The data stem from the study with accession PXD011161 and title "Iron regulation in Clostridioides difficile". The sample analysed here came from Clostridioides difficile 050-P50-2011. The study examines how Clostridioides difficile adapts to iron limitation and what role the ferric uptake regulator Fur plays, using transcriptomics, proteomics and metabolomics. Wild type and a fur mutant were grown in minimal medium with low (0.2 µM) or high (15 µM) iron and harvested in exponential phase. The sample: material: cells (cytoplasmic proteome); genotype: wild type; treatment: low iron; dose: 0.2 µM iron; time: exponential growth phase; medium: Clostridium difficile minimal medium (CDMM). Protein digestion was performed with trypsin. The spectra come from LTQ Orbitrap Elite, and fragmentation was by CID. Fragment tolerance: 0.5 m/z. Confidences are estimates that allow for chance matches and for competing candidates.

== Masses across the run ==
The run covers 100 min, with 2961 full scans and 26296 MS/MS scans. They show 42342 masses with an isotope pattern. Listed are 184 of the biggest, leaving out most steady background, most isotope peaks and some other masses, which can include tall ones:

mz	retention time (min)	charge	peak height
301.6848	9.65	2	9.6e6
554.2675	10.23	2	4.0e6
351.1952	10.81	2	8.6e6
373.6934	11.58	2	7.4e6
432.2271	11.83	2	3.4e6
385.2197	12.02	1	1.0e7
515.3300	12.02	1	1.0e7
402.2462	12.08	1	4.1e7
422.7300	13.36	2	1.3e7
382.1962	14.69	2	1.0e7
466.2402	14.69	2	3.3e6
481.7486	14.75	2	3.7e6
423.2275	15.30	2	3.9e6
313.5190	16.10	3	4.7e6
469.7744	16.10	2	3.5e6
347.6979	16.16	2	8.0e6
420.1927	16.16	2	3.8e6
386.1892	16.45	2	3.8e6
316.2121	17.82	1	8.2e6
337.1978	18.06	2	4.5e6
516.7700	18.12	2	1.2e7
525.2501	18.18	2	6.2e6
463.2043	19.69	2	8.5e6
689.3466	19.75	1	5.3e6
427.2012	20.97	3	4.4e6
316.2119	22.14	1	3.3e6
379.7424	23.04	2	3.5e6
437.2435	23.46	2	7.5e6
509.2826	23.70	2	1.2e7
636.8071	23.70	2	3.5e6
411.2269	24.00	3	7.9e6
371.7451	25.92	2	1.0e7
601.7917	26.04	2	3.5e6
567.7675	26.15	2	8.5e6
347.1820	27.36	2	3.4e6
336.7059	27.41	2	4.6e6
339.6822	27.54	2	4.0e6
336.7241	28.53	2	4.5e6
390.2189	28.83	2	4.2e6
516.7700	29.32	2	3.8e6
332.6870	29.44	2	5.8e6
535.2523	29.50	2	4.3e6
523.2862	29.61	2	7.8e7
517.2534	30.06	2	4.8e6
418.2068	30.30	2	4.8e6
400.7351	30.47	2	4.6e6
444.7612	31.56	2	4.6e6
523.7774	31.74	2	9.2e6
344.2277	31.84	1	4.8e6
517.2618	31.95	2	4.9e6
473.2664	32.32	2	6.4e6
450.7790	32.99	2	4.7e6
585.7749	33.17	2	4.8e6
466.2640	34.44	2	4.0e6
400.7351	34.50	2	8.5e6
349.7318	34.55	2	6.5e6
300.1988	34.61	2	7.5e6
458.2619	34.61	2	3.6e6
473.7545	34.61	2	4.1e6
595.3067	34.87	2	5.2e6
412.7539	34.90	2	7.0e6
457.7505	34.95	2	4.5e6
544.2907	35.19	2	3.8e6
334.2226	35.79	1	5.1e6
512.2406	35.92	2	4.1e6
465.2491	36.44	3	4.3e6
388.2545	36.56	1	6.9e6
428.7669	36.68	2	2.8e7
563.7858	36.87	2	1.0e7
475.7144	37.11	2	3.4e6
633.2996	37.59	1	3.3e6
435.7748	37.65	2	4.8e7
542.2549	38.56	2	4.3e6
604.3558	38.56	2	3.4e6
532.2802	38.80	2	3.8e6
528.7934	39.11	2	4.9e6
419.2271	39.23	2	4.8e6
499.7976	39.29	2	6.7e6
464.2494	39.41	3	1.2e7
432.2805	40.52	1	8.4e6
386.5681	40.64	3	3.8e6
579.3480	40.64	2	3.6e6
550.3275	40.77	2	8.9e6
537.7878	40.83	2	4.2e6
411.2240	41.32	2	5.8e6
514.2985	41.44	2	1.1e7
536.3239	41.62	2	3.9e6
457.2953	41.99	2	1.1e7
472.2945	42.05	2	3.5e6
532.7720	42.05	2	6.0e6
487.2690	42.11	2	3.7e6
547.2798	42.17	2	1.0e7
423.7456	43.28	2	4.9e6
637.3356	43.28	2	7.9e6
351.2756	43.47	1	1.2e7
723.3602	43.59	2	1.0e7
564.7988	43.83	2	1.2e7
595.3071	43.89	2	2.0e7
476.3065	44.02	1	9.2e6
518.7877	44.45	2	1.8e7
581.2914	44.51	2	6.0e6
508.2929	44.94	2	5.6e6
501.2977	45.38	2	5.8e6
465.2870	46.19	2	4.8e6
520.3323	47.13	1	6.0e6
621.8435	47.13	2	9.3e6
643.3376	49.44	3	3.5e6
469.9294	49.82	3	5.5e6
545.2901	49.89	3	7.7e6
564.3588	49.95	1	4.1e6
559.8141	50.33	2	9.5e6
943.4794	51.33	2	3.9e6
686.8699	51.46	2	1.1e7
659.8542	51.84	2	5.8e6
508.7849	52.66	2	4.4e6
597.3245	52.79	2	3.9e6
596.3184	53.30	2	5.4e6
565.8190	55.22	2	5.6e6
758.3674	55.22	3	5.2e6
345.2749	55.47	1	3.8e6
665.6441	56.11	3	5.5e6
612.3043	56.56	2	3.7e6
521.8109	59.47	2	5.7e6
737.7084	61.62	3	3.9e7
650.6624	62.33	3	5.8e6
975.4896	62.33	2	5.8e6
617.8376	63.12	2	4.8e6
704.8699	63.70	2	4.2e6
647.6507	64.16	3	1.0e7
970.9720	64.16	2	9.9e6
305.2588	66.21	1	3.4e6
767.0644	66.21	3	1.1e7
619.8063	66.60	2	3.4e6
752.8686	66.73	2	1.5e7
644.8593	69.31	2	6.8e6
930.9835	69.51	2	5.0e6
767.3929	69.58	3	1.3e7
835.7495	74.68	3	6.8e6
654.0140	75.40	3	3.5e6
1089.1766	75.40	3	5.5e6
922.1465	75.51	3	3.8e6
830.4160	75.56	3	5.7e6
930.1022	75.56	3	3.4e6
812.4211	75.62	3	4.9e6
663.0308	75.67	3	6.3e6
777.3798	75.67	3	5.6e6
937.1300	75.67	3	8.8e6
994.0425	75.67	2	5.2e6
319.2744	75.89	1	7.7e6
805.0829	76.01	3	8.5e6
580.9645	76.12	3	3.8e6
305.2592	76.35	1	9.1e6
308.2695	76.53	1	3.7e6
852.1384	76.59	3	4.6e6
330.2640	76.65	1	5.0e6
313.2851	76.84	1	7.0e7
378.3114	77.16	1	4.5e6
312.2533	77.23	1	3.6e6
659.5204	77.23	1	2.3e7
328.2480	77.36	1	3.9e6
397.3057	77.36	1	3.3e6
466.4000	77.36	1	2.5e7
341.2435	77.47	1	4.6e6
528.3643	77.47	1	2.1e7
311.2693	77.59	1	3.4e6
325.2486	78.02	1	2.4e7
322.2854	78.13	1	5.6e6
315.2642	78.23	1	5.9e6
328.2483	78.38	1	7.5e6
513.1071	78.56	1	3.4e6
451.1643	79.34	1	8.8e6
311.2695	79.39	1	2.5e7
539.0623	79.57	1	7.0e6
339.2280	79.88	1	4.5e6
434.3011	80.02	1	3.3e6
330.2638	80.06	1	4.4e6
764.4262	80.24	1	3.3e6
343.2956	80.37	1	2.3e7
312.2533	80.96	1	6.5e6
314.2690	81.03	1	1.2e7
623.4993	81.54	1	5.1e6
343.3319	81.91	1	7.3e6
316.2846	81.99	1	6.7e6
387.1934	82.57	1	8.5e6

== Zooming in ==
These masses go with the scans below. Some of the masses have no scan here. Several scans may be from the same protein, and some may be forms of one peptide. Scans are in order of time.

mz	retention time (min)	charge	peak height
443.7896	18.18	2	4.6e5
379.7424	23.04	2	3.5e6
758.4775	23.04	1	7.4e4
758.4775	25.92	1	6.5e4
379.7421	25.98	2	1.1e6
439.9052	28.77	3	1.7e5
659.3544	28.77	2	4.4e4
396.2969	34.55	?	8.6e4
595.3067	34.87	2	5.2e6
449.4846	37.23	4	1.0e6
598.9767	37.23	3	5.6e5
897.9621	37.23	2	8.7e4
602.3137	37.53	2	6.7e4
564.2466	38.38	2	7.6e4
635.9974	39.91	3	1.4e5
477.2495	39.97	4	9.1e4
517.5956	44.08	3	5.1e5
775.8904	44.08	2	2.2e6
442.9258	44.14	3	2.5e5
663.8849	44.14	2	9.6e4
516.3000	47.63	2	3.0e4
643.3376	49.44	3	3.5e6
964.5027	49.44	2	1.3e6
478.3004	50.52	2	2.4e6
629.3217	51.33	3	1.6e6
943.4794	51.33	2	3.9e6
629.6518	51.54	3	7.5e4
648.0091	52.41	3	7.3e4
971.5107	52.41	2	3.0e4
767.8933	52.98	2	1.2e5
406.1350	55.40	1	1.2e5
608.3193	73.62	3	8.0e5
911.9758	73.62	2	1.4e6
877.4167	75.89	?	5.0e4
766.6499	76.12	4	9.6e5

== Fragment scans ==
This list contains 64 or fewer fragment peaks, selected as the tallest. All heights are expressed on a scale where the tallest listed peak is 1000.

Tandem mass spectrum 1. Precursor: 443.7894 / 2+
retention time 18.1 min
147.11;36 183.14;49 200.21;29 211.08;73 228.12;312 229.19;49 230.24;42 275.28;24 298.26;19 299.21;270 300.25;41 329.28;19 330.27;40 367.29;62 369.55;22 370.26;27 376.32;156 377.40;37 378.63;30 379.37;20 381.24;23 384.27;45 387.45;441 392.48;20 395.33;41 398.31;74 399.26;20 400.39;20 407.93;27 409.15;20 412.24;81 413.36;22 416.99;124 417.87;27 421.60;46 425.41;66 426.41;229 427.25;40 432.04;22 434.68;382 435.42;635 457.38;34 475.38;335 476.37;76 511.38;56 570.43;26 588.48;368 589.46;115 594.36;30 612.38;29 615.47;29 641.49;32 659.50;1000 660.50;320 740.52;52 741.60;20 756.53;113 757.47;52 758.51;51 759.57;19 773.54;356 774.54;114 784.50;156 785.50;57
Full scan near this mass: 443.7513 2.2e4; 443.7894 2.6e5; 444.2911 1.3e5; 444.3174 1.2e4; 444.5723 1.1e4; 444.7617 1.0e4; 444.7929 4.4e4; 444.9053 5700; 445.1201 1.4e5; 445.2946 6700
Match: INALVTKK [99%]
Protein: P-type Ca(2+) transporter (BN1095_260025, A0A069A961)
Fragment annotation: {"y1": 147.11, "a2": 200.21, "b2-NH3": 211.08, "b2": 228.12, "y2": 275.28, "b3": 299.21, "y6^2+": 330.27, "y3": 376.32, "y3 M+1": 377.40, "a4": 384.27, "y7^2+": 387.45, "b4-NH3": 395.33, "b4": 412.24, "b4 M+1": 413.36, "prec-H2O^2+": 434.68, "y4-H2O": 457.38, "y4": 475.38, "y4 M+1": 476.37, "b5": 511.38, "y5-H2O": 570.43, "y5": 588.48, "y5 M+1": 589.46, "b6-H2O": 594.36, "b6": 612.38, "y6-H2O": 641.49, "y6": 659.50, "y6 M+1": 660.50, "b7": 740.52, "b7 M+1": 741.60, "y7-NH3": 756.53, "y7-NH3 M+1": 757.47, "y7": 773.54, "y7 M+1": 774.54}

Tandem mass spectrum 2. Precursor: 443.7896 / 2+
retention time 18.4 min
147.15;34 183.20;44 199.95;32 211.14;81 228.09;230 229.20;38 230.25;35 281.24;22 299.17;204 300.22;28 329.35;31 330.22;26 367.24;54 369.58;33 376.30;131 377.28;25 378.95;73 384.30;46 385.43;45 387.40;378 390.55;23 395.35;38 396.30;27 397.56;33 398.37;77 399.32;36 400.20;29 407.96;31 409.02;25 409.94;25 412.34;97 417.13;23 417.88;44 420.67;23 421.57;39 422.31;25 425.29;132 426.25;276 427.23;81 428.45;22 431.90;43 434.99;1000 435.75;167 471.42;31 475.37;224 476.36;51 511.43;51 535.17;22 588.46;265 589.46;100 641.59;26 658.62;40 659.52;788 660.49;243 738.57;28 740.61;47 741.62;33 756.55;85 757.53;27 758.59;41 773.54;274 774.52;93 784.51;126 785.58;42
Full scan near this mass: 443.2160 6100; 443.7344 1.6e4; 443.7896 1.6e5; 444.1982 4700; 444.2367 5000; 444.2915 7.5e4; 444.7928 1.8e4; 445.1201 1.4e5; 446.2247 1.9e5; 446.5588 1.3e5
Same precursor as scan 1 and at about the same time. The peaks in common include scan 1's b7, y1, y3, y4, y5, y6, y7 and y7^2+.
Match: INALVTKK [99%]
Protein: P-type Ca(2+) transporter (BN1095_260025, A0A069A961)
Fragment annotation: {"y1": 147.15, "b2-NH3": 211.14, "b2": 228.09, "b3-H2O": 281.24, "b3": 299.17, "y3": 376.30, "y3 M+1": 377.28, "a4": 384.30, "y7^2+": 387.40, "b4-NH3": 395.35, "b4": 412.34, "prec-H2O^2+": 434.99, "y4": 475.37, "y4 M+1": 476.36, "b5": 511.43, "y5": 588.46, "y5 M+1": 589.46, "y6": 659.52, "y6 M+1": 660.49, "b7": 740.61, "y7-NH3": 756.55, "y7-NH3 M+1": 757.53, "y7": 773.54, "y7 M+1": 774.52}

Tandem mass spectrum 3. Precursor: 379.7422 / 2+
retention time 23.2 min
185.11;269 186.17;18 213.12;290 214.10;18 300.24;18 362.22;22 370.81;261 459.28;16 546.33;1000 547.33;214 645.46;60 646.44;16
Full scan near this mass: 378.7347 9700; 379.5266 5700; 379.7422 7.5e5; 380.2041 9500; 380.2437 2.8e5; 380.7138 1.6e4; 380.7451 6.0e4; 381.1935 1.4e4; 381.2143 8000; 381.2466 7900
Match: IVSALQK [99%]
Protein: P-type Ca(2+) transporter (BN1095_260025, A0A069A961)
Fragment annotation: {"a2": 185.11, "b2": 213.12, "b3": 300.24, "prec-H2O^2+": 370.81, "y5": 546.33, "y5 M+1": 547.33, "y6": 645.46, "y6 M+1": 646.44}

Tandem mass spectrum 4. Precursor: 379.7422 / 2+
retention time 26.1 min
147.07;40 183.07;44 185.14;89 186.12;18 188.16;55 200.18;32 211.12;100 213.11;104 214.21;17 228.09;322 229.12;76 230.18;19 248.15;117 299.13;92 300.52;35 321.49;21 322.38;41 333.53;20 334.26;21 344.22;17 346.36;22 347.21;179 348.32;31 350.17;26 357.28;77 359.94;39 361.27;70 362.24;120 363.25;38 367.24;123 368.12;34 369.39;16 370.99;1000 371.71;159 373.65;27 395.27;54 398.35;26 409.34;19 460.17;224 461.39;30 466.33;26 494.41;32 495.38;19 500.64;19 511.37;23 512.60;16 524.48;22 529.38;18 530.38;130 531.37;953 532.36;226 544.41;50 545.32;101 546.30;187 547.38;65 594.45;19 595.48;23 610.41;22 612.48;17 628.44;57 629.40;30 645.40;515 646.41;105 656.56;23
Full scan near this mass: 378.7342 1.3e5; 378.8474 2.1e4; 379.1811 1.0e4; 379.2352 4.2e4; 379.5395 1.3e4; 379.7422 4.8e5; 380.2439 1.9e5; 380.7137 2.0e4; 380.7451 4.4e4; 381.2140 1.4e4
Relative to scan 1, this peptide measures about 128.09 Da lighter. Recurring here: that scan's b2, b3, b5 and y1. Moved by the same mass: that scan's y3 to 248.15 (y2 here), y4 to 347.21 (y3 here), y5 to 460.17 (y4 here), y6 to 531.37 (y5 here), y7 to 645.40 (y6 here).
Match: INALVTK [99%]
Protein: P-type Ca(2+) transporter (BN1095_260025, A0A069A961)
Fragment annotation: {"y1": 147.07, "a2": 200.18, "b2-NH3": 211.12, "b2": 228.09, "y2": 248.15, "b3": 299.13, "y3": 347.21, "prec-H2O^2+": 370.99, "prec-NH3^2+": 371.71, "b4-NH3": 395.27, "y4": 460.17, "b5": 511.37, "y5": 531.37, "y5 M+1": 532.36, "y6-NH3": 628.44, "y6-NH3 M+1": 629.40, "y6": 645.40, "y6 M+1": 646.41}

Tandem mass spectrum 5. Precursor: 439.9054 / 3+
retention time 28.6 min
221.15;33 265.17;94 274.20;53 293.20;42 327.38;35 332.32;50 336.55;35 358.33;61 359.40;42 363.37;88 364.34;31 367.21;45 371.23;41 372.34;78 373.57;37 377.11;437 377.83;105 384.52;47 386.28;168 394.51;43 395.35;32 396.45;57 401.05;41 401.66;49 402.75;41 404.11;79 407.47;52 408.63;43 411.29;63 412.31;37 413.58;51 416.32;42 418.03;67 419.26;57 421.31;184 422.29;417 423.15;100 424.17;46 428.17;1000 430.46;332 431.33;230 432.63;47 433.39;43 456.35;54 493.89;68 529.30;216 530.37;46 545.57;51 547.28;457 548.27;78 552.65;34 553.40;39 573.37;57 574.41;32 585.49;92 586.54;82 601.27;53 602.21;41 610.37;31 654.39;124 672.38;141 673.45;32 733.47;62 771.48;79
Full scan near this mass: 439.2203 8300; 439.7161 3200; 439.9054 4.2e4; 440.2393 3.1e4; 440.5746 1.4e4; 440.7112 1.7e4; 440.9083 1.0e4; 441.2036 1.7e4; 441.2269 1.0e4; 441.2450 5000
Match: KDVIESVNTANK [99%]
Protein: P-type Ca(2+) transporter (BN1095_260025, A0A069A961)
Fragment annotation: {"y3": 332.32, "y7^2+": 367.21, "b7^2+": 386.28, "b4": 456.35, "b10^2+ or y5-H2O": 529.30, "y5": 547.28, "y5 M+1": 548.27, "b5": 585.49, "b6-H2O": 654.39, "b6": 672.38, "b6 M+1": 673.45, "y7": 733.47, "b7": 771.48}

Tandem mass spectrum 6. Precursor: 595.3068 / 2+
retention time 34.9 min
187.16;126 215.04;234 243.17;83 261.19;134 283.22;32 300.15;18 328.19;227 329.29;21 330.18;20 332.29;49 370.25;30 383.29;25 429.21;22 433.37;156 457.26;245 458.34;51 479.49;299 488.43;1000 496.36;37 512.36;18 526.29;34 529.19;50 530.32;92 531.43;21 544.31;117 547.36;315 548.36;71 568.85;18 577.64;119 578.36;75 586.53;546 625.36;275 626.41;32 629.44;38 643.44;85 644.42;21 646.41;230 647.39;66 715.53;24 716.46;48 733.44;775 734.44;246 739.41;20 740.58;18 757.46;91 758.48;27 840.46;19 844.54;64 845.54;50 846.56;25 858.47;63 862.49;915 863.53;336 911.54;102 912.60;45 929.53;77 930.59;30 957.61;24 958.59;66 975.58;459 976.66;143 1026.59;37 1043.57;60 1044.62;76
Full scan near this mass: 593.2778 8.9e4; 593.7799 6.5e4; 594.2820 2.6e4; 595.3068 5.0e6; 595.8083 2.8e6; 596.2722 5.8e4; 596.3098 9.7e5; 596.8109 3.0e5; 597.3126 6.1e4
Against scan 5, the neutral mass is about 128.10 Da lighter. Recurring here: scan 5's y3, y5 and y7. Shifted by that mass: that scan's b4 to 328.19 (b3 here), b5 to 457.26 (b4 here), b6 to 544.31 (b5 here), b7 to 643.44 (b6 here).
Match: DVIESVNTANK [99%]
Protein: P-type Ca(2+) transporter (BN1095_260025, A0A069A961)
Fragment annotation: {"a2": 187.16, "b2": 215.04, "y2-H2O": 243.17, "y2": 261.19, "a3": 300.15, "b3": 328.19, "y3": 332.29, "a4": 429.21, "y4": 433.37, "b4": 457.26, "b4 M+1": 458.34, "y9-H2O^2+": 479.49, "y9^2+": 488.43, "b5-H2O": 526.29, "y5-NH3": 530.32, "y5-NH3 M+1": 531.43, "b5": 544.31, "y5": 547.36, "y5 M+1": 548.36, "prec-H2O^2+": 586.53, "b6-H2O": 625.36, "b6-H2O M+1": 626.41, "y6-NH3": 629.44, "b6": 643.44, "b6 M+1": 644.42, "y6": 646.41, "y6 M+1": 647.39, "y7-NH3": 716.46, "y7": 733.44, "y7 M+1": 734.44, "b7-H2O": 739.41, "b7": 757.46, "b7 M+1": 758.48, "b8-H2O": 840.46, "y8-H2O": 844.54, "b8": 858.47, "y8": 862.49, "y8 M+1": 863.53, "b9-H2O": 911.54, "b9": 929.53, "b9 M+1": 930.59, "y9-H2O": 957.61, "y9-NH3": 958.59, "y9": 975.58, "y9 M+1": 976.66, "b10-NH3": 1026.59, "b10": 1043.57}

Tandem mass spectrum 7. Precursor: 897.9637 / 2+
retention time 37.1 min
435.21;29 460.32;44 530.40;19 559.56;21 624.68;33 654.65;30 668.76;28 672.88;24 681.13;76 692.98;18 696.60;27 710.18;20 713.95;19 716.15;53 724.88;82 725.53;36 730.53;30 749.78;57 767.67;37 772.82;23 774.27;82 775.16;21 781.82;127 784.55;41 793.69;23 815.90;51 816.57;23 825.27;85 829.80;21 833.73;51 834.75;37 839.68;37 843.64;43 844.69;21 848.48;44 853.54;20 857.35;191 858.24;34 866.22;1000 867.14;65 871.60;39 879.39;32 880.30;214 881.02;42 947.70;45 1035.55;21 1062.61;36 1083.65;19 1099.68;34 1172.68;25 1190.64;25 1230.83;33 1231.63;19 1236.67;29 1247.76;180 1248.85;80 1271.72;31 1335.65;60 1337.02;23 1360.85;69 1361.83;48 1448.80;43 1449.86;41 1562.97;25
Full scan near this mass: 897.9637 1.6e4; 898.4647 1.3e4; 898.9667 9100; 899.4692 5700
Match: M[+15.9949]TSVIGQDNHHVLLSK [99%]
Protein: P-type Ca(2+) transporter (BN1095_260025, A0A069A961)
Fragment annotation: {"b4": 435.21, "y4": 460.32, "b5-H2O": 530.40, "y5": 559.56, "y12^2+": 681.13, "y6": 696.60, "b13^2+": 724.88, "y13^2+": 730.53, "y14^2+": 774.27, "b14^2+": 781.82, "y7-NH3": 816.57, "b15^2+": 825.27, "y7": 833.73, "b8": 848.48, "y8": 947.70, "y9": 1062.61, "b10": 1099.68, "y10-H2O": 1172.68, "y10": 1190.64, "b11": 1236.67, "y11": 1247.76, "y11 M+1": 1248.85, "b12": 1335.65, "y12": 1360.85, "y12 M+1": 1361.83, "b13": 1448.80, "b13 M+1": 1449.86}

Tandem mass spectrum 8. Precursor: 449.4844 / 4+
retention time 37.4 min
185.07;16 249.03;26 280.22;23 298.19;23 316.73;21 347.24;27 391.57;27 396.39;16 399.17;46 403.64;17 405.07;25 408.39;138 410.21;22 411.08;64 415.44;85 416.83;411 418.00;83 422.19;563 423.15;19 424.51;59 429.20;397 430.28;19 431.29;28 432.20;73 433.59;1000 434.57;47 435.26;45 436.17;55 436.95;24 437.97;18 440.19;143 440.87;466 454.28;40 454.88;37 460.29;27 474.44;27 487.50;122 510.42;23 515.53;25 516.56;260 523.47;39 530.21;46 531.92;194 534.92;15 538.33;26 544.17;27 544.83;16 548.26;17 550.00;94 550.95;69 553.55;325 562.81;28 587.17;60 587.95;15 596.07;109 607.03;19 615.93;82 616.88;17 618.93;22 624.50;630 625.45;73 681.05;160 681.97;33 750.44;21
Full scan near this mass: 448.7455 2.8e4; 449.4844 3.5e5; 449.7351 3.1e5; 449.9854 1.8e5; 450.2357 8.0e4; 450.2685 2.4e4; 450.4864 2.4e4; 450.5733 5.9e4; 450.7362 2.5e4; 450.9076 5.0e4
Same neutral mass as scan 7, in a different charge state and at about the same time. Recurring here: that scan's b4, y4 and y12^2+.
Match: M[+15.9949]TSVIGQDNHHVLLSK [99%]
Protein: P-type Ca(2+) transporter (BN1095_260025, A0A069A961)
Fragment annotation: {"b2": 249.03, "y3": 347.24, "y11^3+": 416.83, "b4": 435.26, "y4": 460.29, "y8^2+": 474.44, "y13^3+": 487.50, "y14^3+": 516.56, "y9^2+": 531.92, "y15^3+ or b10^2+": 550.00, "y10^2+": 596.07, "b11^2+": 618.93, "y11^2+": 624.50, "y12^2+": 681.05}

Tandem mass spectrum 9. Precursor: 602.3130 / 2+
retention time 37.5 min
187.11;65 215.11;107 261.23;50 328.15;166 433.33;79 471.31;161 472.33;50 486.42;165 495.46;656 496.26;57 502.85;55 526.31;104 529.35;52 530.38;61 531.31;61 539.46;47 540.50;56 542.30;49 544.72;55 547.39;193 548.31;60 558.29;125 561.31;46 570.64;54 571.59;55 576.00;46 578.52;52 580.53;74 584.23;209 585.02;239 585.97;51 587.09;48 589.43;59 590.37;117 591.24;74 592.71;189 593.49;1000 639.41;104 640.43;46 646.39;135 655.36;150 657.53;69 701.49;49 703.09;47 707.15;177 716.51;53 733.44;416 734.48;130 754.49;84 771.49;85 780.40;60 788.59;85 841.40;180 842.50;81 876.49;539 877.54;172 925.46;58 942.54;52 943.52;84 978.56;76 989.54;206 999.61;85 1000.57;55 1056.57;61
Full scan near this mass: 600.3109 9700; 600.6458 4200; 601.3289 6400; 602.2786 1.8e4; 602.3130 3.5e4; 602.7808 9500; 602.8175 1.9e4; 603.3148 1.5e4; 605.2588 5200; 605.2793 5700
Relative to scan 6, the neutral mass is about 14.01 Da heavier. Shared peaks include that scan's b2, b3, y2, y4, y5, y6 and y7. Moved by the same mass: scan 6's b4 to 471.31, b5 to 558.29, b6 to 657.53, b7 to 771.49, b9 to 943.52.
Match: DVIE[+14.0157]SVNTANK [90%]
Protein: P-type Ca(2+) transporter (BN1095_260025, A0A069A961)
Fragment annotation: {"a2": 187.11, "b2": 215.11, "y2": 261.23, "b3": 328.15, "y4": 433.33, "b4": 471.31, "b4 M+1": 472.33, "y9-H2O^2+": 486.42, "y9^2+": 495.46, "y5-H2O": 529.35, "y5": 547.39, "y5 M+1": 548.31, "b5": 558.29, "prec-H2O^2+": 593.49, "b6-H2O": 639.41, "b6-H2O M+1": 640.43, "y6": 646.39, "b6": 657.53, "y7": 733.44, "y7 M+1": 734.48, "b7-NH3": 754.49, "b7": 771.49, "y8": 876.49, "y8 M+1": 877.54, "b9-H2O": 925.46, "b9": 943.52, "y9": 989.54}

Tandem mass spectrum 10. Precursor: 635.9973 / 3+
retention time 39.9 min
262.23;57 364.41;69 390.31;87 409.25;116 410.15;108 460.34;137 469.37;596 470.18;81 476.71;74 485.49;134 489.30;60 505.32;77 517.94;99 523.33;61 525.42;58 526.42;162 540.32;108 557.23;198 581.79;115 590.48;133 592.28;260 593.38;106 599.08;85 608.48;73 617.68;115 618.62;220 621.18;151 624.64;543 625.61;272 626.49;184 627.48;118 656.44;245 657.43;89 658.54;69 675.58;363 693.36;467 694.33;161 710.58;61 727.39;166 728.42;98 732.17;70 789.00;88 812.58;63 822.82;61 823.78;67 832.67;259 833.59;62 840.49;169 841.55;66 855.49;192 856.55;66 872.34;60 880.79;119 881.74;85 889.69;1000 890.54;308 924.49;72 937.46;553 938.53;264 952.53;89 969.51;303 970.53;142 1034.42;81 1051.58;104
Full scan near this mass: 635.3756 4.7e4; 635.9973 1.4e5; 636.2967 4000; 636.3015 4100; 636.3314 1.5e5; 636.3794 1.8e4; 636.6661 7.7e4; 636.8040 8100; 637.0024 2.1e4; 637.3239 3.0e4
Match: KNSNIVAQNPFTSDSKR [99%]
Protein: P-type Ca(2+) transporter (BN1095_260025, A0A069A961)
Fragment annotation: {"b7^2+": 364.41, "y3": 390.31, "y8-H2O^2+": 460.34, "y8^2+": 469.37, "b9^2+": 485.49, "y4": 505.32, "y9^2+ or y14^3+": 526.42, "b5-NH3": 540.32, "b5": 557.23, "y10^2+": 590.48, "y5": 592.28, "y5 M+1": 593.38, "b6": 656.44, "b6 M+1": 657.43, "y12^2+": 675.58, "y6": 693.36, "y6 M+1": 694.33, "b7": 727.39, "b7 M+1": 728.42, "y13^2+": 732.17, "y14^2+": 789.00, "y15^2+": 832.67, "y7": 840.49, "y7 M+1": 841.55, "b8": 855.49, "b8 M+1": 856.55, "y16^2+": 889.69, "y8": 937.46, "y8 M+1": 938.53, "b9": 969.51, "b9 M+1": 970.53, "y9": 1051.58}

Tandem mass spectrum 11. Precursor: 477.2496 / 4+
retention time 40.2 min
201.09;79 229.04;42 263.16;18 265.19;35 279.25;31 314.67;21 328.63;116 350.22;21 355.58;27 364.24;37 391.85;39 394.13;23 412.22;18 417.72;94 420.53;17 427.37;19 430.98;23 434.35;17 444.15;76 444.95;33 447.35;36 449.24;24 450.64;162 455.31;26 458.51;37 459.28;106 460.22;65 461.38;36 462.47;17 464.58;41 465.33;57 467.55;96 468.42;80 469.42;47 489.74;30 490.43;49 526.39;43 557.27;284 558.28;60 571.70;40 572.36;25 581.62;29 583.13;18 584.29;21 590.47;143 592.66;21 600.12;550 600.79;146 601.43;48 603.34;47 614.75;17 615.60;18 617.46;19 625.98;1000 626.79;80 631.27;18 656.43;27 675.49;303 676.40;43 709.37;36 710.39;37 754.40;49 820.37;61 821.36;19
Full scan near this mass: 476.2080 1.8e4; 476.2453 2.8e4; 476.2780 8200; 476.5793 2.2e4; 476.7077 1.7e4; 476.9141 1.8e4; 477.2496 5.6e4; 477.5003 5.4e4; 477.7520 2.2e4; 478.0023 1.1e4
The same neutral mass as scan 10, in a different charge state and at about the same time. Shared peaks include scan 10's b5, b6, y10^2+ and y12^2+.
Match: KNSNIVAQNPFTSDSKR [99%]
Protein: P-type Ca(2+) transporter (BN1095_260025, A0A069A961)
Fragment annotation: {"b6^2+": 328.63, "y11^3+": 417.72, "b4": 444.15, "y12^3+": 450.64, "b5": 557.27, "b5 M+1": 558.28, "y10^2+": 590.47, "y11^2+": 625.98, "b6": 656.43, "y12^2+": 675.49, "b7-H2O": 709.37, "b7-NH3": 710.39}

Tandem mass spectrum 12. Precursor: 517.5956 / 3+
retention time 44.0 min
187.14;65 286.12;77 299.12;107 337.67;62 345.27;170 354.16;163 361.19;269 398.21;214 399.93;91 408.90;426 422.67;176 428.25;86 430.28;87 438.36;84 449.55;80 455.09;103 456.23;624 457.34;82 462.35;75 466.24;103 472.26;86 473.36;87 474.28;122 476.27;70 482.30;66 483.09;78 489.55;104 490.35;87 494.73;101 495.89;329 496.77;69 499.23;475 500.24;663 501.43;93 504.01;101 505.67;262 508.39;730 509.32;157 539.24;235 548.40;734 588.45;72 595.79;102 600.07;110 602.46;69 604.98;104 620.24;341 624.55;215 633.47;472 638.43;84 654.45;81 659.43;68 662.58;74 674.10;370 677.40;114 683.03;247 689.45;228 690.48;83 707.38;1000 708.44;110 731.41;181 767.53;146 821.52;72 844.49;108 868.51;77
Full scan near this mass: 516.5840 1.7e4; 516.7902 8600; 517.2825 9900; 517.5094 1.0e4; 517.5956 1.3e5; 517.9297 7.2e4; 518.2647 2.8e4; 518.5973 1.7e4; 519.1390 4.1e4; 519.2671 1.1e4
Match: ADVGIAM[+15.9949]GISGTEVSK [99%]
Protein: P-type Ca(2+) transporter (BN1095_260025, A0A069A961)
Fragment annotation: {"b2": 187.14, "b3": 286.12, "b9^2+": 422.67, "b5": 456.23, "b5 M+1": 457.34, "y4": 462.35, "b10^2+": 466.24, "b11^2+": 494.73, "y11^2+": 548.40, "y12^2+": 604.98, "y6": 620.24, "y13^2+": 633.47, "b14^2+": 659.43, "b7 or y14-H2O^2+": 674.10, "y14^2+": 683.03, "y7": 707.38, "y7 M+1": 708.44, "b8": 731.41, "b9": 844.49}

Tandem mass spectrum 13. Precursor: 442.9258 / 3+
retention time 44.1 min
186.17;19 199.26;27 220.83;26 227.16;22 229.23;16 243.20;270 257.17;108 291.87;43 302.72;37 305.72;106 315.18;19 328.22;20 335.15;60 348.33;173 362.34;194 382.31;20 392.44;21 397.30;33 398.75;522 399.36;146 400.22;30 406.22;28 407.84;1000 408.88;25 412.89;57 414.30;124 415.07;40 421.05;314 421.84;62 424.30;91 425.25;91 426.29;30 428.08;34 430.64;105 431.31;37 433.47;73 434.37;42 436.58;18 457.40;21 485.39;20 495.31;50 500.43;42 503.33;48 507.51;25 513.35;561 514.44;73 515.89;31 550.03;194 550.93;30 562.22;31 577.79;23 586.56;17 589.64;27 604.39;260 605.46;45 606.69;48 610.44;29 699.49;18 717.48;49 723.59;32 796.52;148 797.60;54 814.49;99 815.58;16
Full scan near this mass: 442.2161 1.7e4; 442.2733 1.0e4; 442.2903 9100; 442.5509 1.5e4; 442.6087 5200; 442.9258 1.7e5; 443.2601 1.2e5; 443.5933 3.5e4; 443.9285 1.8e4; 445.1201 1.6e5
Match: GKDIVPLTENIK [99%]
Protein: P-type Ca(2+) transporter (BN1095_260025, A0A069A961)
Fragment annotation: {"b2": 186.17, "y2-NH3": 243.20, "b5^2+": 257.17, "b6^2+": 305.72, "b7^2+": 362.34, "b4-NH3": 397.30, "y7-H2O^2+": 398.75, "y7^2+": 407.84, "b8^2+": 412.89, "b4": 414.30, "y11^3+": 424.30, "y8^2+": 457.40, "b5-H2O": 495.31, "y4": 503.33, "b5": 513.35, "b5 M+1": 514.44, "y5": 604.39, "y5 M+1": 605.46, "b6": 610.44, "y6": 717.48, "b7": 723.59, "y7-H2O or a8": 796.52, "y7": 814.49, "y7 M+1": 815.58}

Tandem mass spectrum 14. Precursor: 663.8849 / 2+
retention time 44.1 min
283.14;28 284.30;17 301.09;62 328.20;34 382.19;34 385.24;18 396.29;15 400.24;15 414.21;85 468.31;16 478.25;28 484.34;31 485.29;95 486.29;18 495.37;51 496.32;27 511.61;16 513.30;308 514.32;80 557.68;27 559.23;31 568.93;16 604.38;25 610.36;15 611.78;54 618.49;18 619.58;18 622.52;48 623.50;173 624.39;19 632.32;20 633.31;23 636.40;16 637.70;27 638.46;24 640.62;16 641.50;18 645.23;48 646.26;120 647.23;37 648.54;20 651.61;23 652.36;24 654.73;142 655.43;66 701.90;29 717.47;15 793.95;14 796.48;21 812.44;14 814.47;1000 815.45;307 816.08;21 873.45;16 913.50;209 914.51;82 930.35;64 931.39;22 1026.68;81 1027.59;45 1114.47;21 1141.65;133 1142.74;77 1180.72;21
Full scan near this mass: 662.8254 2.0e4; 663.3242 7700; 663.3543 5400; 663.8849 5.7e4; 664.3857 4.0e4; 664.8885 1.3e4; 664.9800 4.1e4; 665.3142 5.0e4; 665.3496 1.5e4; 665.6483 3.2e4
Same neutral mass as scan 13, in a different charge state and at about the same time. The peaks in common include that scan's b4, b5, b6, y5 and y7.
Match: GKDIVPLTENIK [99%]
Protein: P-type Ca(2+) transporter (BN1095_260025, A0A069A961)
Fragment annotation: {"b3-H2O": 283.14, "b3": 301.09, "b4": 414.21, "a5 or y4-H2O": 485.29, "b5-H2O": 495.37, "b5": 513.30, "b5 M+1": 514.32, "y5": 604.38, "b6": 610.36, "prec-H2O^2+": 654.73, "y7": 814.47, "y7 M+1": 815.45, "y8": 913.50, "y8 M+1": 914.51, "y9": 1026.68, "y9 M+1": 1027.59, "y10": 1141.65, "y10 M+1": 1142.74, "b11": 1180.72}

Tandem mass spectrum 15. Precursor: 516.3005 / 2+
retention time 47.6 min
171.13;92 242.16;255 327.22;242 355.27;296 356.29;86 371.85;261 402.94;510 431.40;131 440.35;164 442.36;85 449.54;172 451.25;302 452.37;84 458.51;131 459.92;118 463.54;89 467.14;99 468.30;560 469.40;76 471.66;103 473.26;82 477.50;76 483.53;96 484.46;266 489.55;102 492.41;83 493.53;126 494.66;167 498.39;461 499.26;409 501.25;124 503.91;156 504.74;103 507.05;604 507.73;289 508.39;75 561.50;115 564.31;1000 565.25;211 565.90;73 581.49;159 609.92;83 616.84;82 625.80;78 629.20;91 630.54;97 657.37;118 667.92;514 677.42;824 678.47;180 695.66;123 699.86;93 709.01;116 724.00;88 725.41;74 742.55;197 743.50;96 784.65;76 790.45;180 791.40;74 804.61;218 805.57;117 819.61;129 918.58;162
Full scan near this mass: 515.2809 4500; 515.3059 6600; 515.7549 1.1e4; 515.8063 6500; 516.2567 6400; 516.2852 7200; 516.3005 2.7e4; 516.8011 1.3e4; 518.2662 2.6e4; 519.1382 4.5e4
Match: IGALIIM[+15.9949]ER [99%]
Protein: Diadenylate cyclase (ybbP, A0A031WEK5)
Fragment annotation: {"b2": 171.13, "b3": 242.16, "b4": 355.27, "b4 M+1": 356.29, "y7^2+": 431.40, "y3": 451.25, "y3 M+1": 452.37, "y8^2+": 459.92, "b5": 468.30, "b5 M+1": 469.40, "prec-H2O^2+": 507.05, "y4": 564.31, "y4 M+1": 565.25, "b6": 581.49, "y5": 677.42, "y5 M+1": 678.47, "y6": 790.45, "y6 M+1": 791.40, "y8": 918.58}

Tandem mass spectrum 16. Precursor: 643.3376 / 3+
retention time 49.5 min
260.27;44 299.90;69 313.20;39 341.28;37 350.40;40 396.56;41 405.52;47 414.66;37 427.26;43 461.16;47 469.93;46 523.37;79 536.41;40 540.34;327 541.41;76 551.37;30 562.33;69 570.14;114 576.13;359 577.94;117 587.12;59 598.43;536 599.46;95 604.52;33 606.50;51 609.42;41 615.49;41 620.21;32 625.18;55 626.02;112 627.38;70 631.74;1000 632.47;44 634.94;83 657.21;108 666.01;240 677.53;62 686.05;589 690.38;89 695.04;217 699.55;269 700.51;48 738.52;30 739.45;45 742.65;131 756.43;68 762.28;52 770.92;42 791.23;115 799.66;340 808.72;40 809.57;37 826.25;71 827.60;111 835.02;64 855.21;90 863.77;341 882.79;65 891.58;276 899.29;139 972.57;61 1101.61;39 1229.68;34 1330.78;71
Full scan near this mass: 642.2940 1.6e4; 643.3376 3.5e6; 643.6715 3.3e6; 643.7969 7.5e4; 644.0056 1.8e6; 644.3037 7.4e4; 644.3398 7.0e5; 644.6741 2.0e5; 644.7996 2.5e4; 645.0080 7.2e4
Match: IAQNLSETDEQTPLQIK [99%]
Protein: P-type Ca(2+) transporter (BN1095_260025, A0A069A961)
Fragment annotation: {"y2": 260.27, "y5^2+": 299.90, "b3": 313.20, "y6^2+": 350.40, "b4": 427.26, "b5-NH3": 523.37, "y9^2+": 536.41, "b5": 540.34, "b5 M+1": 541.41, "b10^2+": 551.37, "y10-H2O^2+": 577.94, "y10^2+": 587.12, "y5": 598.43, "y5 M+1": 599.46, "b6-H2O": 609.42, "b11^2+": 615.49, "b6": 627.38, "b12-H2O^2+": 657.21, "b12^2+": 666.01, "y12-H2O^2+": 686.05, "y12^2+": 695.04, "y6": 699.55, "y6 M+1": 700.51, "b7-H2O": 738.52, "b7-NH3": 739.45, "y13-H2O^2+": 742.65, "b7": 756.43, "b14^2+": 770.92, "y14-H2O^2+": 799.66, "y14^2+": 808.72, "y7": 827.60, "b15^2+": 835.02, "y15-H2O^2+": 863.77, "b16^2+": 891.58, "y16-H2O^2+": 899.29, "b9": 972.57, "b10": 1101.61, "b11": 1229.68, "b12": 1330.78}

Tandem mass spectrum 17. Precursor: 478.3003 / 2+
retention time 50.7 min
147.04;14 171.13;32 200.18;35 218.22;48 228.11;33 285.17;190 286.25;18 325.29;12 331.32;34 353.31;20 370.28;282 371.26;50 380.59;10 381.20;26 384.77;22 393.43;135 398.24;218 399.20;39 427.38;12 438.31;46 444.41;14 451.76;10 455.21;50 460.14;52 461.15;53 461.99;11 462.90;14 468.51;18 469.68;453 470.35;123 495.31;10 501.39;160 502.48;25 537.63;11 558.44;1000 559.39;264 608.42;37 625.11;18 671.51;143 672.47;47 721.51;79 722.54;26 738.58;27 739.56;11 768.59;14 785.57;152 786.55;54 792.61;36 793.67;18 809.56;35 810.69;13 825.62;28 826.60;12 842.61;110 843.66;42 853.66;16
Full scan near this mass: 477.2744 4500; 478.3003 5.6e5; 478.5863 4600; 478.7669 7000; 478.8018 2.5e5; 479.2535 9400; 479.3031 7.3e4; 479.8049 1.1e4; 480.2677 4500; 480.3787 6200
Match: LGNLGGLIAK [99%]
Protein: P-type Ca(2+) transporter (BN1095_260025, A0A069A961)
Fragment annotation: {"b2": 171.13, "y2-H2O": 200.18, "y2": 218.22, "b3": 285.17, "y3": 331.32, "a4": 370.28, "b4-NH3": 381.20, "y8^2+": 393.43, "b4": 398.24, "b4 M+1": 399.20, "b5-NH3": 438.31, "y4": 444.41, "b5": 455.21, "prec-H2O^2+": 469.68, "y5": 501.39, "y5 M+1": 502.48, "y6": 558.44, "y6 M+1": 559.39, "b7-NH3": 608.42, "y7": 671.51, "y7 M+1": 672.47, "b8-NH3": 721.51, "b8-NH3 M+1": 722.54, "b8": 738.58, "b8 M+1": 739.56, "y8": 785.57, "y8 M+1": 786.55, "b9-NH3": 792.61, "b9-NH3 M+1": 793.67, "b9": 809.56, "b9 M+1": 810.69, "y9-NH3": 825.62, "y9-NH3 M+1": 826.60, "y9": 842.61, "y9 M+1": 843.66}

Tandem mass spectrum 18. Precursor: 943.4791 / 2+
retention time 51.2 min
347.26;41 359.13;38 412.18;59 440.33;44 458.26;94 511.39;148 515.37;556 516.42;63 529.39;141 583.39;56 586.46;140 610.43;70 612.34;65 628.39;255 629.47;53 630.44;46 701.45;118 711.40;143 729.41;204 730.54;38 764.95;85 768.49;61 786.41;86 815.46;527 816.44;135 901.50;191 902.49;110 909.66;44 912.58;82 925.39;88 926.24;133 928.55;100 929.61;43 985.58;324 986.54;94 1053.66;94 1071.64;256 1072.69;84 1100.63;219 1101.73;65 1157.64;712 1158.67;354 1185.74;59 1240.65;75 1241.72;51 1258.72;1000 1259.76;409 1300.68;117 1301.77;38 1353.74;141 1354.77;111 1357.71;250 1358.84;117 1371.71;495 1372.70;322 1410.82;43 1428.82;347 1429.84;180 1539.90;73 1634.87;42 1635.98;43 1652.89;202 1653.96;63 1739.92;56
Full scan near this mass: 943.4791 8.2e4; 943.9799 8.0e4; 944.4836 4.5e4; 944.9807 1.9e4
Match: SGDVVAVTGDGINDAPALSK [99%]
Protein: P-type Ca(2+) transporter (BN1095_260025, A0A069A961)
Fragment annotation: {"y3": 347.26, "b4": 359.13, "b5-H2O": 440.33, "b5": 458.26, "b6-H2O": 511.39, "y5": 515.37, "y5 M+1": 516.42, "b6": 529.39, "y6": 586.46, "b7-H2O": 610.43, "b7": 628.39, "b7 M+1": 629.47, "y7": 701.45, "b8-H2O": 711.40, "b8": 729.41, "b8 M+1": 730.54, "b9-H2O": 768.49, "b9": 786.41, "y8": 815.46, "y8 M+1": 816.44, "b10": 901.50, "b10 M+1": 902.49, "y9": 928.55, "y9 M+1": 929.61, "y10": 985.58, "y10 M+1": 986.54, "b12-H2O": 1053.66, "b12": 1071.64, "b12 M+1": 1072.69, "y11": 1100.63, "y11 M+1": 1101.73, "y12": 1157.64, "y12 M+1": 1158.67, "b13": 1185.74, "y13-H2O": 1240.65, "y13": 1258.72, "y13 M+1": 1259.76, "b14": 1300.68, "b14 M+1": 1301.77, "b15-H2O": 1353.74, "b15-H2O M+1": 1354.77, "y14": 1357.71, "y14 M+1": 1358.84, "b15": 1371.71, "b15 M+1": 1372.70, "y15-H2O": 1410.82, "y15": 1428.82, "y15 M+1": 1429.84, "b17": 1539.90, "b18-H2O": 1634.87, "b18": 1652.89, "b18 M+1": 1653.96, "b19": 1739.92}

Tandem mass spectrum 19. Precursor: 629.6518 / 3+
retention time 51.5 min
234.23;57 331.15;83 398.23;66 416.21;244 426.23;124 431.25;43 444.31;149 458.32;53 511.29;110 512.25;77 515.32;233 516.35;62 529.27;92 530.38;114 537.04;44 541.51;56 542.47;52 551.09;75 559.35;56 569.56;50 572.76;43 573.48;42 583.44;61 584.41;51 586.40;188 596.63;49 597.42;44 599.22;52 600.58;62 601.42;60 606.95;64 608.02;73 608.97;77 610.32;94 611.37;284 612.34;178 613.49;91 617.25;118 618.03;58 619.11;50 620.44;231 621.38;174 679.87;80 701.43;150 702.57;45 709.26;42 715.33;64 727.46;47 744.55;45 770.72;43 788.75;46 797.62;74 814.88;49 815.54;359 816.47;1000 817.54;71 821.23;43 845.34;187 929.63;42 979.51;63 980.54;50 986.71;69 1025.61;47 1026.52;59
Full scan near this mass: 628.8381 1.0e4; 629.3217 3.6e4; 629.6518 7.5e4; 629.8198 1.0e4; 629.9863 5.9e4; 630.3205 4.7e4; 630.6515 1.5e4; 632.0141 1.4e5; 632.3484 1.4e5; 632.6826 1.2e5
Against scan 18, this peptide measures about 0.99 Da heavier. The peaks in common include that scan's b5, b6, y5, y6 and y7.
Match: SGDVVAVTGDGIN[+0.9840]DAPALSK [90%]
Protein: P-type Ca(2+) transporter (BN1095_260025, A0A069A961)
Fragment annotation: {"y2": 234.23, "a4": 331.15, "b5": 458.32, "b6-H2O": 511.29, "y5": 515.32, "y5 M+1": 516.35, "b6": 529.27, "y6": 586.40, "b7-H2O": 610.32, "b7-NH3": 611.37, "y14^2+": 679.87, "y7": 701.43, "y7 M+1": 702.57, "y8": 816.47, "y8 M+1": 817.54, "y9": 929.63}

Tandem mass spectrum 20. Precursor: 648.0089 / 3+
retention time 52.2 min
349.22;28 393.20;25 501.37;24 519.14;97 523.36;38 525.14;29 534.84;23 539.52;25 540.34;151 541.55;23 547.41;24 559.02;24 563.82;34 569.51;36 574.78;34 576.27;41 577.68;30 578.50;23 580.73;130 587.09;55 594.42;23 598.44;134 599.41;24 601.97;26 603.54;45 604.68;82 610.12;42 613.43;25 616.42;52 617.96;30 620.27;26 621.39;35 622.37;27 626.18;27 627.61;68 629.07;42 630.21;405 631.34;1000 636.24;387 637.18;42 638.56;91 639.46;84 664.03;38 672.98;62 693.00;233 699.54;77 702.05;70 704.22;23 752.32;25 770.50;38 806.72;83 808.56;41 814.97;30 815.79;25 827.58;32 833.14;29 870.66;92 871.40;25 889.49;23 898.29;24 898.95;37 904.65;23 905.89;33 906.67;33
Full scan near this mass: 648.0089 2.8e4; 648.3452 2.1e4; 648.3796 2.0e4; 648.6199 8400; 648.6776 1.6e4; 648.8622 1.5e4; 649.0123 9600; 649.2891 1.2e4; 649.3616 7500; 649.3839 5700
Compared with scan 16, this peptide measures about 14.01 Da heavier. Recurring here: scan 16's b5, y5, y6 and y7. Shifted by that mass: scan 16's b7 to 770.50.
Match: IAQNLSE[+14.0157]TDEQTPLQIK [85%]; alternatively another sequence or form [15%]
Protein: P-type Ca(2+) transporter (BN1095_260025, A0A069A961)
Fragment annotation: {"y4": 501.37, "b5": 540.34, "y5": 598.44, "y5 M+1": 599.41, "y12-H2O^2+": 693.00, "y6": 699.54, "b7": 770.50, "y14-H2O^2+": 806.72, "y7": 827.58, "y15-H2O^2+": 870.66}

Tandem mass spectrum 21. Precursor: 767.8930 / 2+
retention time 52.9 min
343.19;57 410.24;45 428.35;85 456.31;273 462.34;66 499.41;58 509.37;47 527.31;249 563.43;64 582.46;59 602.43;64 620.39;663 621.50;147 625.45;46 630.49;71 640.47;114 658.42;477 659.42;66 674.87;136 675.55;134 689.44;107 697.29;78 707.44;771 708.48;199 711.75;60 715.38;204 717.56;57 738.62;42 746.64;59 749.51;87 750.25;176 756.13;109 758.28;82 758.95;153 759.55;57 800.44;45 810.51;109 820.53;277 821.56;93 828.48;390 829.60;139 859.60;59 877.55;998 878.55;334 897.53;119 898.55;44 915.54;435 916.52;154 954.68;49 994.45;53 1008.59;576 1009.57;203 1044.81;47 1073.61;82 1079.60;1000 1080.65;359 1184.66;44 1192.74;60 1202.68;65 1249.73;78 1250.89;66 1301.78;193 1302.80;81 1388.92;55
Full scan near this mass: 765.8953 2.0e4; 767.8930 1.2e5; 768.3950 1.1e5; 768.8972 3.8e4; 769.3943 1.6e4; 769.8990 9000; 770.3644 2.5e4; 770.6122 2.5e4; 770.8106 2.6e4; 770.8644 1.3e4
Compared with scan 12, this peptide measures about 15.99 Da lighter. Recurring here: that scan's b5, y4, y6 and y7. Moved by the same mass, divided by the ion's charge: scan 12's b8 to 715.38, b9 to 828.48, y13^2+ to 625.45, y14^2+ to 674.87.
Match: ADVGIAMGISGTEVSK [99%]
Protein: P-type Ca(2+) transporter (BN1095_260025, A0A069A961)
Fragment annotation: {"b4": 343.19, "a5": 428.35, "b5": 456.31, "y4": 462.34, "a6": 499.41, "b6-H2O": 509.37, "b6": 527.31, "y5": 563.43, "y6-H2O": 602.43, "y6": 620.39, "y6 M+1": 621.50, "y13^2+": 625.45, "a7": 630.49, "b7-H2O": 640.47, "b7": 658.42, "b7 M+1": 659.42, "y14^2+": 674.87, "y7-H2O": 689.44, "y7": 707.44, "y7 M+1": 708.48, "b8": 715.38, "prec-H2O^2+": 758.95, "a9": 800.44, "b9-H2O": 810.51, "y8": 820.53, "y8 M+1": 821.56, "b9": 828.48, "b9 M+1": 829.60, "y9-H2O": 859.60, "y9": 877.55, "y9 M+1": 878.55, "b10-H2O": 897.53, "b10": 915.54, "b10 M+1": 916.52, "b11-H2O": 954.68, "y10": 1008.59, "y10 M+1": 1009.57, "b12": 1073.61, "y11": 1079.60, "y11 M+1": 1080.65, "b13-H2O": 1184.66, "y12": 1192.74, "b13": 1202.68, "y13": 1249.73, "y13 M+1": 1250.89, "b14": 1301.78, "b14 M+1": 1302.80}

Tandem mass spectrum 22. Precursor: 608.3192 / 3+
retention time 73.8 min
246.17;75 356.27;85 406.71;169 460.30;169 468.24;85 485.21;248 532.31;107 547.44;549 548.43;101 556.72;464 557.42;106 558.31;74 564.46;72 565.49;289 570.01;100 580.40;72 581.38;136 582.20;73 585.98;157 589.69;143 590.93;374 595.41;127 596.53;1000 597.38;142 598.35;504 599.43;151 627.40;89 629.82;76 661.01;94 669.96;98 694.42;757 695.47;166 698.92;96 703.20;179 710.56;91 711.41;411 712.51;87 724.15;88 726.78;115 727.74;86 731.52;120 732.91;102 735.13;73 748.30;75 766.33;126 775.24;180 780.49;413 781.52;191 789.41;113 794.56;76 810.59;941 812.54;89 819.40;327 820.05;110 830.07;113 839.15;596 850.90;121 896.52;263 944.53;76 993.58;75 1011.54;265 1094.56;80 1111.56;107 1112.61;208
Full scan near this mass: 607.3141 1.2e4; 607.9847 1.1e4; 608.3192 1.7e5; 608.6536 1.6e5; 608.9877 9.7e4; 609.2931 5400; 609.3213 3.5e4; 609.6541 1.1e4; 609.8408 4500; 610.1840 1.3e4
Match: NAADIILTDDSFSTIVK [99%]
Protein: P-type Ca(2+) transporter (BN1095_260025, A0A069A961)
Fragment annotation: {"y2": 246.17, "b8^2+": 406.71, "y4": 460.30, "b5-NH3": 468.24, "b5": 485.21, "y5": 547.44, "y5 M+1": 548.43, "y10^2+": 556.72, "b11^2+": 565.49, "b6-H2O": 580.40, "b6": 598.35, "b6 M+1": 599.43, "b12-H2O^2+": 629.82, "y12-H2O^2+": 661.01, "y12^2+": 669.96, "y6": 694.42, "y6 M+1": 695.47, "b7": 711.41, "b7 M+1": 712.51, "y13^2+": 726.78, "b14^2+": 732.91, "b15-H2O^2+": 780.49, "y7": 781.52, "b15^2+": 789.41, "b8-H2O": 794.56, "y15-H2O^2+": 810.59, "b8": 812.54, "y15^2+": 819.40, "b16-H2O^2+": 830.07, "b16^2+": 839.15, "y8": 896.52, "y9-H2O": 993.58, "y9": 1011.54, "y10-H2O": 1094.56, "b11-H2O": 1111.56, "y10": 1112.61}

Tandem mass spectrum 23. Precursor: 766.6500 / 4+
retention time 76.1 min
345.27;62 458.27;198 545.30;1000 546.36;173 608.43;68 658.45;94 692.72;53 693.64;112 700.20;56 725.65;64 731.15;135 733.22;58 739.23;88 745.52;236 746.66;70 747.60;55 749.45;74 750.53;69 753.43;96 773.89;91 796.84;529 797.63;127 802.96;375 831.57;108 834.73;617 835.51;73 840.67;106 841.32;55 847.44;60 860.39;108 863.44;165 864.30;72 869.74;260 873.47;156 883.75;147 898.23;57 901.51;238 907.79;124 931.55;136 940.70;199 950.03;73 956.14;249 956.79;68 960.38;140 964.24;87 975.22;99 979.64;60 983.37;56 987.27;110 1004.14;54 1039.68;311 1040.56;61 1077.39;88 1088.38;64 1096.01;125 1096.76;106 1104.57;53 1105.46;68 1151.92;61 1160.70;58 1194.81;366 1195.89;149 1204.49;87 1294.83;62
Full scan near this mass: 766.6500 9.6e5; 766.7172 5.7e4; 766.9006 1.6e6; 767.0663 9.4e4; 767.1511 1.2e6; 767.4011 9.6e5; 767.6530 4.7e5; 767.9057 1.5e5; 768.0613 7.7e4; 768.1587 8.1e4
Match: VVEASYIDTLDDEELKQEIQSISIVAR [90%]
Protein: P-type Ca(2+) transporter (BN1095_260025, A0A069A961)
Fragment annotation: {"y3": 345.27, "y4": 458.27, "y5": 545.30, "y5 M+1": 546.36, "y6": 658.45, "y7": 745.52, "y7 M+1": 746.66, "y22^3+ or b8-NH3": 860.39, "y8": 873.47, "y25^3+": 956.14, "b9-H2O": 960.38, "b17^2+": 975.22, "y17^2+": 987.27, "b18^2+": 1039.68, "b19^2+": 1096.01, "b21-H2O^2+": 1194.81}

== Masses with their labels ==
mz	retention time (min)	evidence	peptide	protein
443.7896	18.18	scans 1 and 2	INALVTKK	P-type Ca(2+) transporter (A0A069A961)
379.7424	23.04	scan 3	IVSALQK	P-type Ca(2+) transporter (A0A069A961)
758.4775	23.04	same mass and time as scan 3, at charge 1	IVSALQK	P-type Ca(2+) transporter (A0A069A961)
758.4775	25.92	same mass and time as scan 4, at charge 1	INALVTK	P-type Ca(2+) transporter (A0A069A961)
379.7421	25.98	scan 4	INALVTK	P-type Ca(2+) transporter (A0A069A961)
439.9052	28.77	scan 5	KDVIESVNTANK	P-type Ca(2+) transporter (A0A069A961)
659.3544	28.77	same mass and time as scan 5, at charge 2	KDVIESVNTANK	P-type Ca(2+) transporter (A0A069A961)
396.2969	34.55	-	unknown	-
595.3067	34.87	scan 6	DVIESVNTANK	P-type Ca(2+) transporter (A0A069A961)
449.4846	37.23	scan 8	M[+15.9949]TSVIGQDNHHVLLSK	P-type Ca(2+) transporter (A0A069A961)
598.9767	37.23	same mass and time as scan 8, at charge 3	M[+15.9949]TSVIGQDNHHVLLSK	P-type Ca(2+) transporter (A0A069A961)
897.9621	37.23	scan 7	M[+15.9949]TSVIGQDNHHVLLSK	P-type Ca(2+) transporter (A0A069A961)
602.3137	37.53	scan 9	DVIE[+14.0157]SVNTANK	P-type Ca(2+) transporter (A0A069A961)
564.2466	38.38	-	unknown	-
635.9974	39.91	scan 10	KNSNIVAQNPFTSDSKR	P-type Ca(2+) transporter (A0A069A961)
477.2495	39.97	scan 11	KNSNIVAQNPFTSDSKR	P-type Ca(2+) transporter (A0A069A961)
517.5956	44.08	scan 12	ADVGIAM[+15.9949]GISGTEVSK	P-type Ca(2+) transporter (A0A069A961)
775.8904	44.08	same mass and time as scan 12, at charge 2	ADVGIAM[+15.9949]GISGTEVSK	P-type Ca(2+) transporter (A0A069A961)
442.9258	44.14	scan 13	GKDIVPLTENIK	P-type Ca(2+) transporter (A0A069A961)
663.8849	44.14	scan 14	GKDIVPLTENIK	P-type Ca(2+) transporter (A0A069A961)
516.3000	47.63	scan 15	IGALIIM[+15.9949]ER	ybbP
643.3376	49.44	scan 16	IAQNLSETDEQTPLQIK	P-type Ca(2+) transporter (A0A069A961)
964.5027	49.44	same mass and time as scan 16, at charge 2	IAQNLSETDEQTPLQIK	P-type Ca(2+) transporter (A0A069A961)
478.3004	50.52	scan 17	LGNLGGLIAK	P-type Ca(2+) transporter (A0A069A961)
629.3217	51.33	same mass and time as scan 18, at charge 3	SGDVVAVTGDGINDAPALSK	P-type Ca(2+) transporter (A0A069A961)
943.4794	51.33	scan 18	SGDVVAVTGDGINDAPALSK	P-type Ca(2+) transporter (A0A069A961)
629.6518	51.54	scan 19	SGDVVAVTGDGIN[+0.9840]DAPALSK	P-type Ca(2+) transporter (A0A069A961)
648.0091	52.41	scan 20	IAQNLSE[+14.0157]TDEQTPLQIK	P-type Ca(2+) transporter (A0A069A961)
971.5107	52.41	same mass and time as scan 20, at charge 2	IAQNLSE[+14.0157]TDEQTPLQIK	P-type Ca(2+) transporter (A0A069A961)
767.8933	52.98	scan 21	ADVGIAMGISGTEVSK	P-type Ca(2+) transporter (A0A069A961)
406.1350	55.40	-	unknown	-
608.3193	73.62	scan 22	NAADIILTDDSFSTIVK	P-type Ca(2+) transporter (A0A069A961)
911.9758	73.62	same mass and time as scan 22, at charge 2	NAADIILTDDSFSTIVK	P-type Ca(2+) transporter (A0A069A961)
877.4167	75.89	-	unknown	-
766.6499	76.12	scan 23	VVEASYIDTLDDEELKQEIQSISIVAR	P-type Ca(2+) transporter (A0A069A961)

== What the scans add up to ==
- Scans 1, 2, 3, 4, 5, 6, 7, 8, 9, 10, 11, 12, 13, 14, 16, 17, 18, 19, 20, 21, 22 and 23: 14 peptides of P-type Ca(2+) transporter (BN1095_260025, A0A069A961). These scans cover residues 243-269, 346-353, 445-477, 493-504, 568-579, 611-637 and 646-705 of its 923 residues.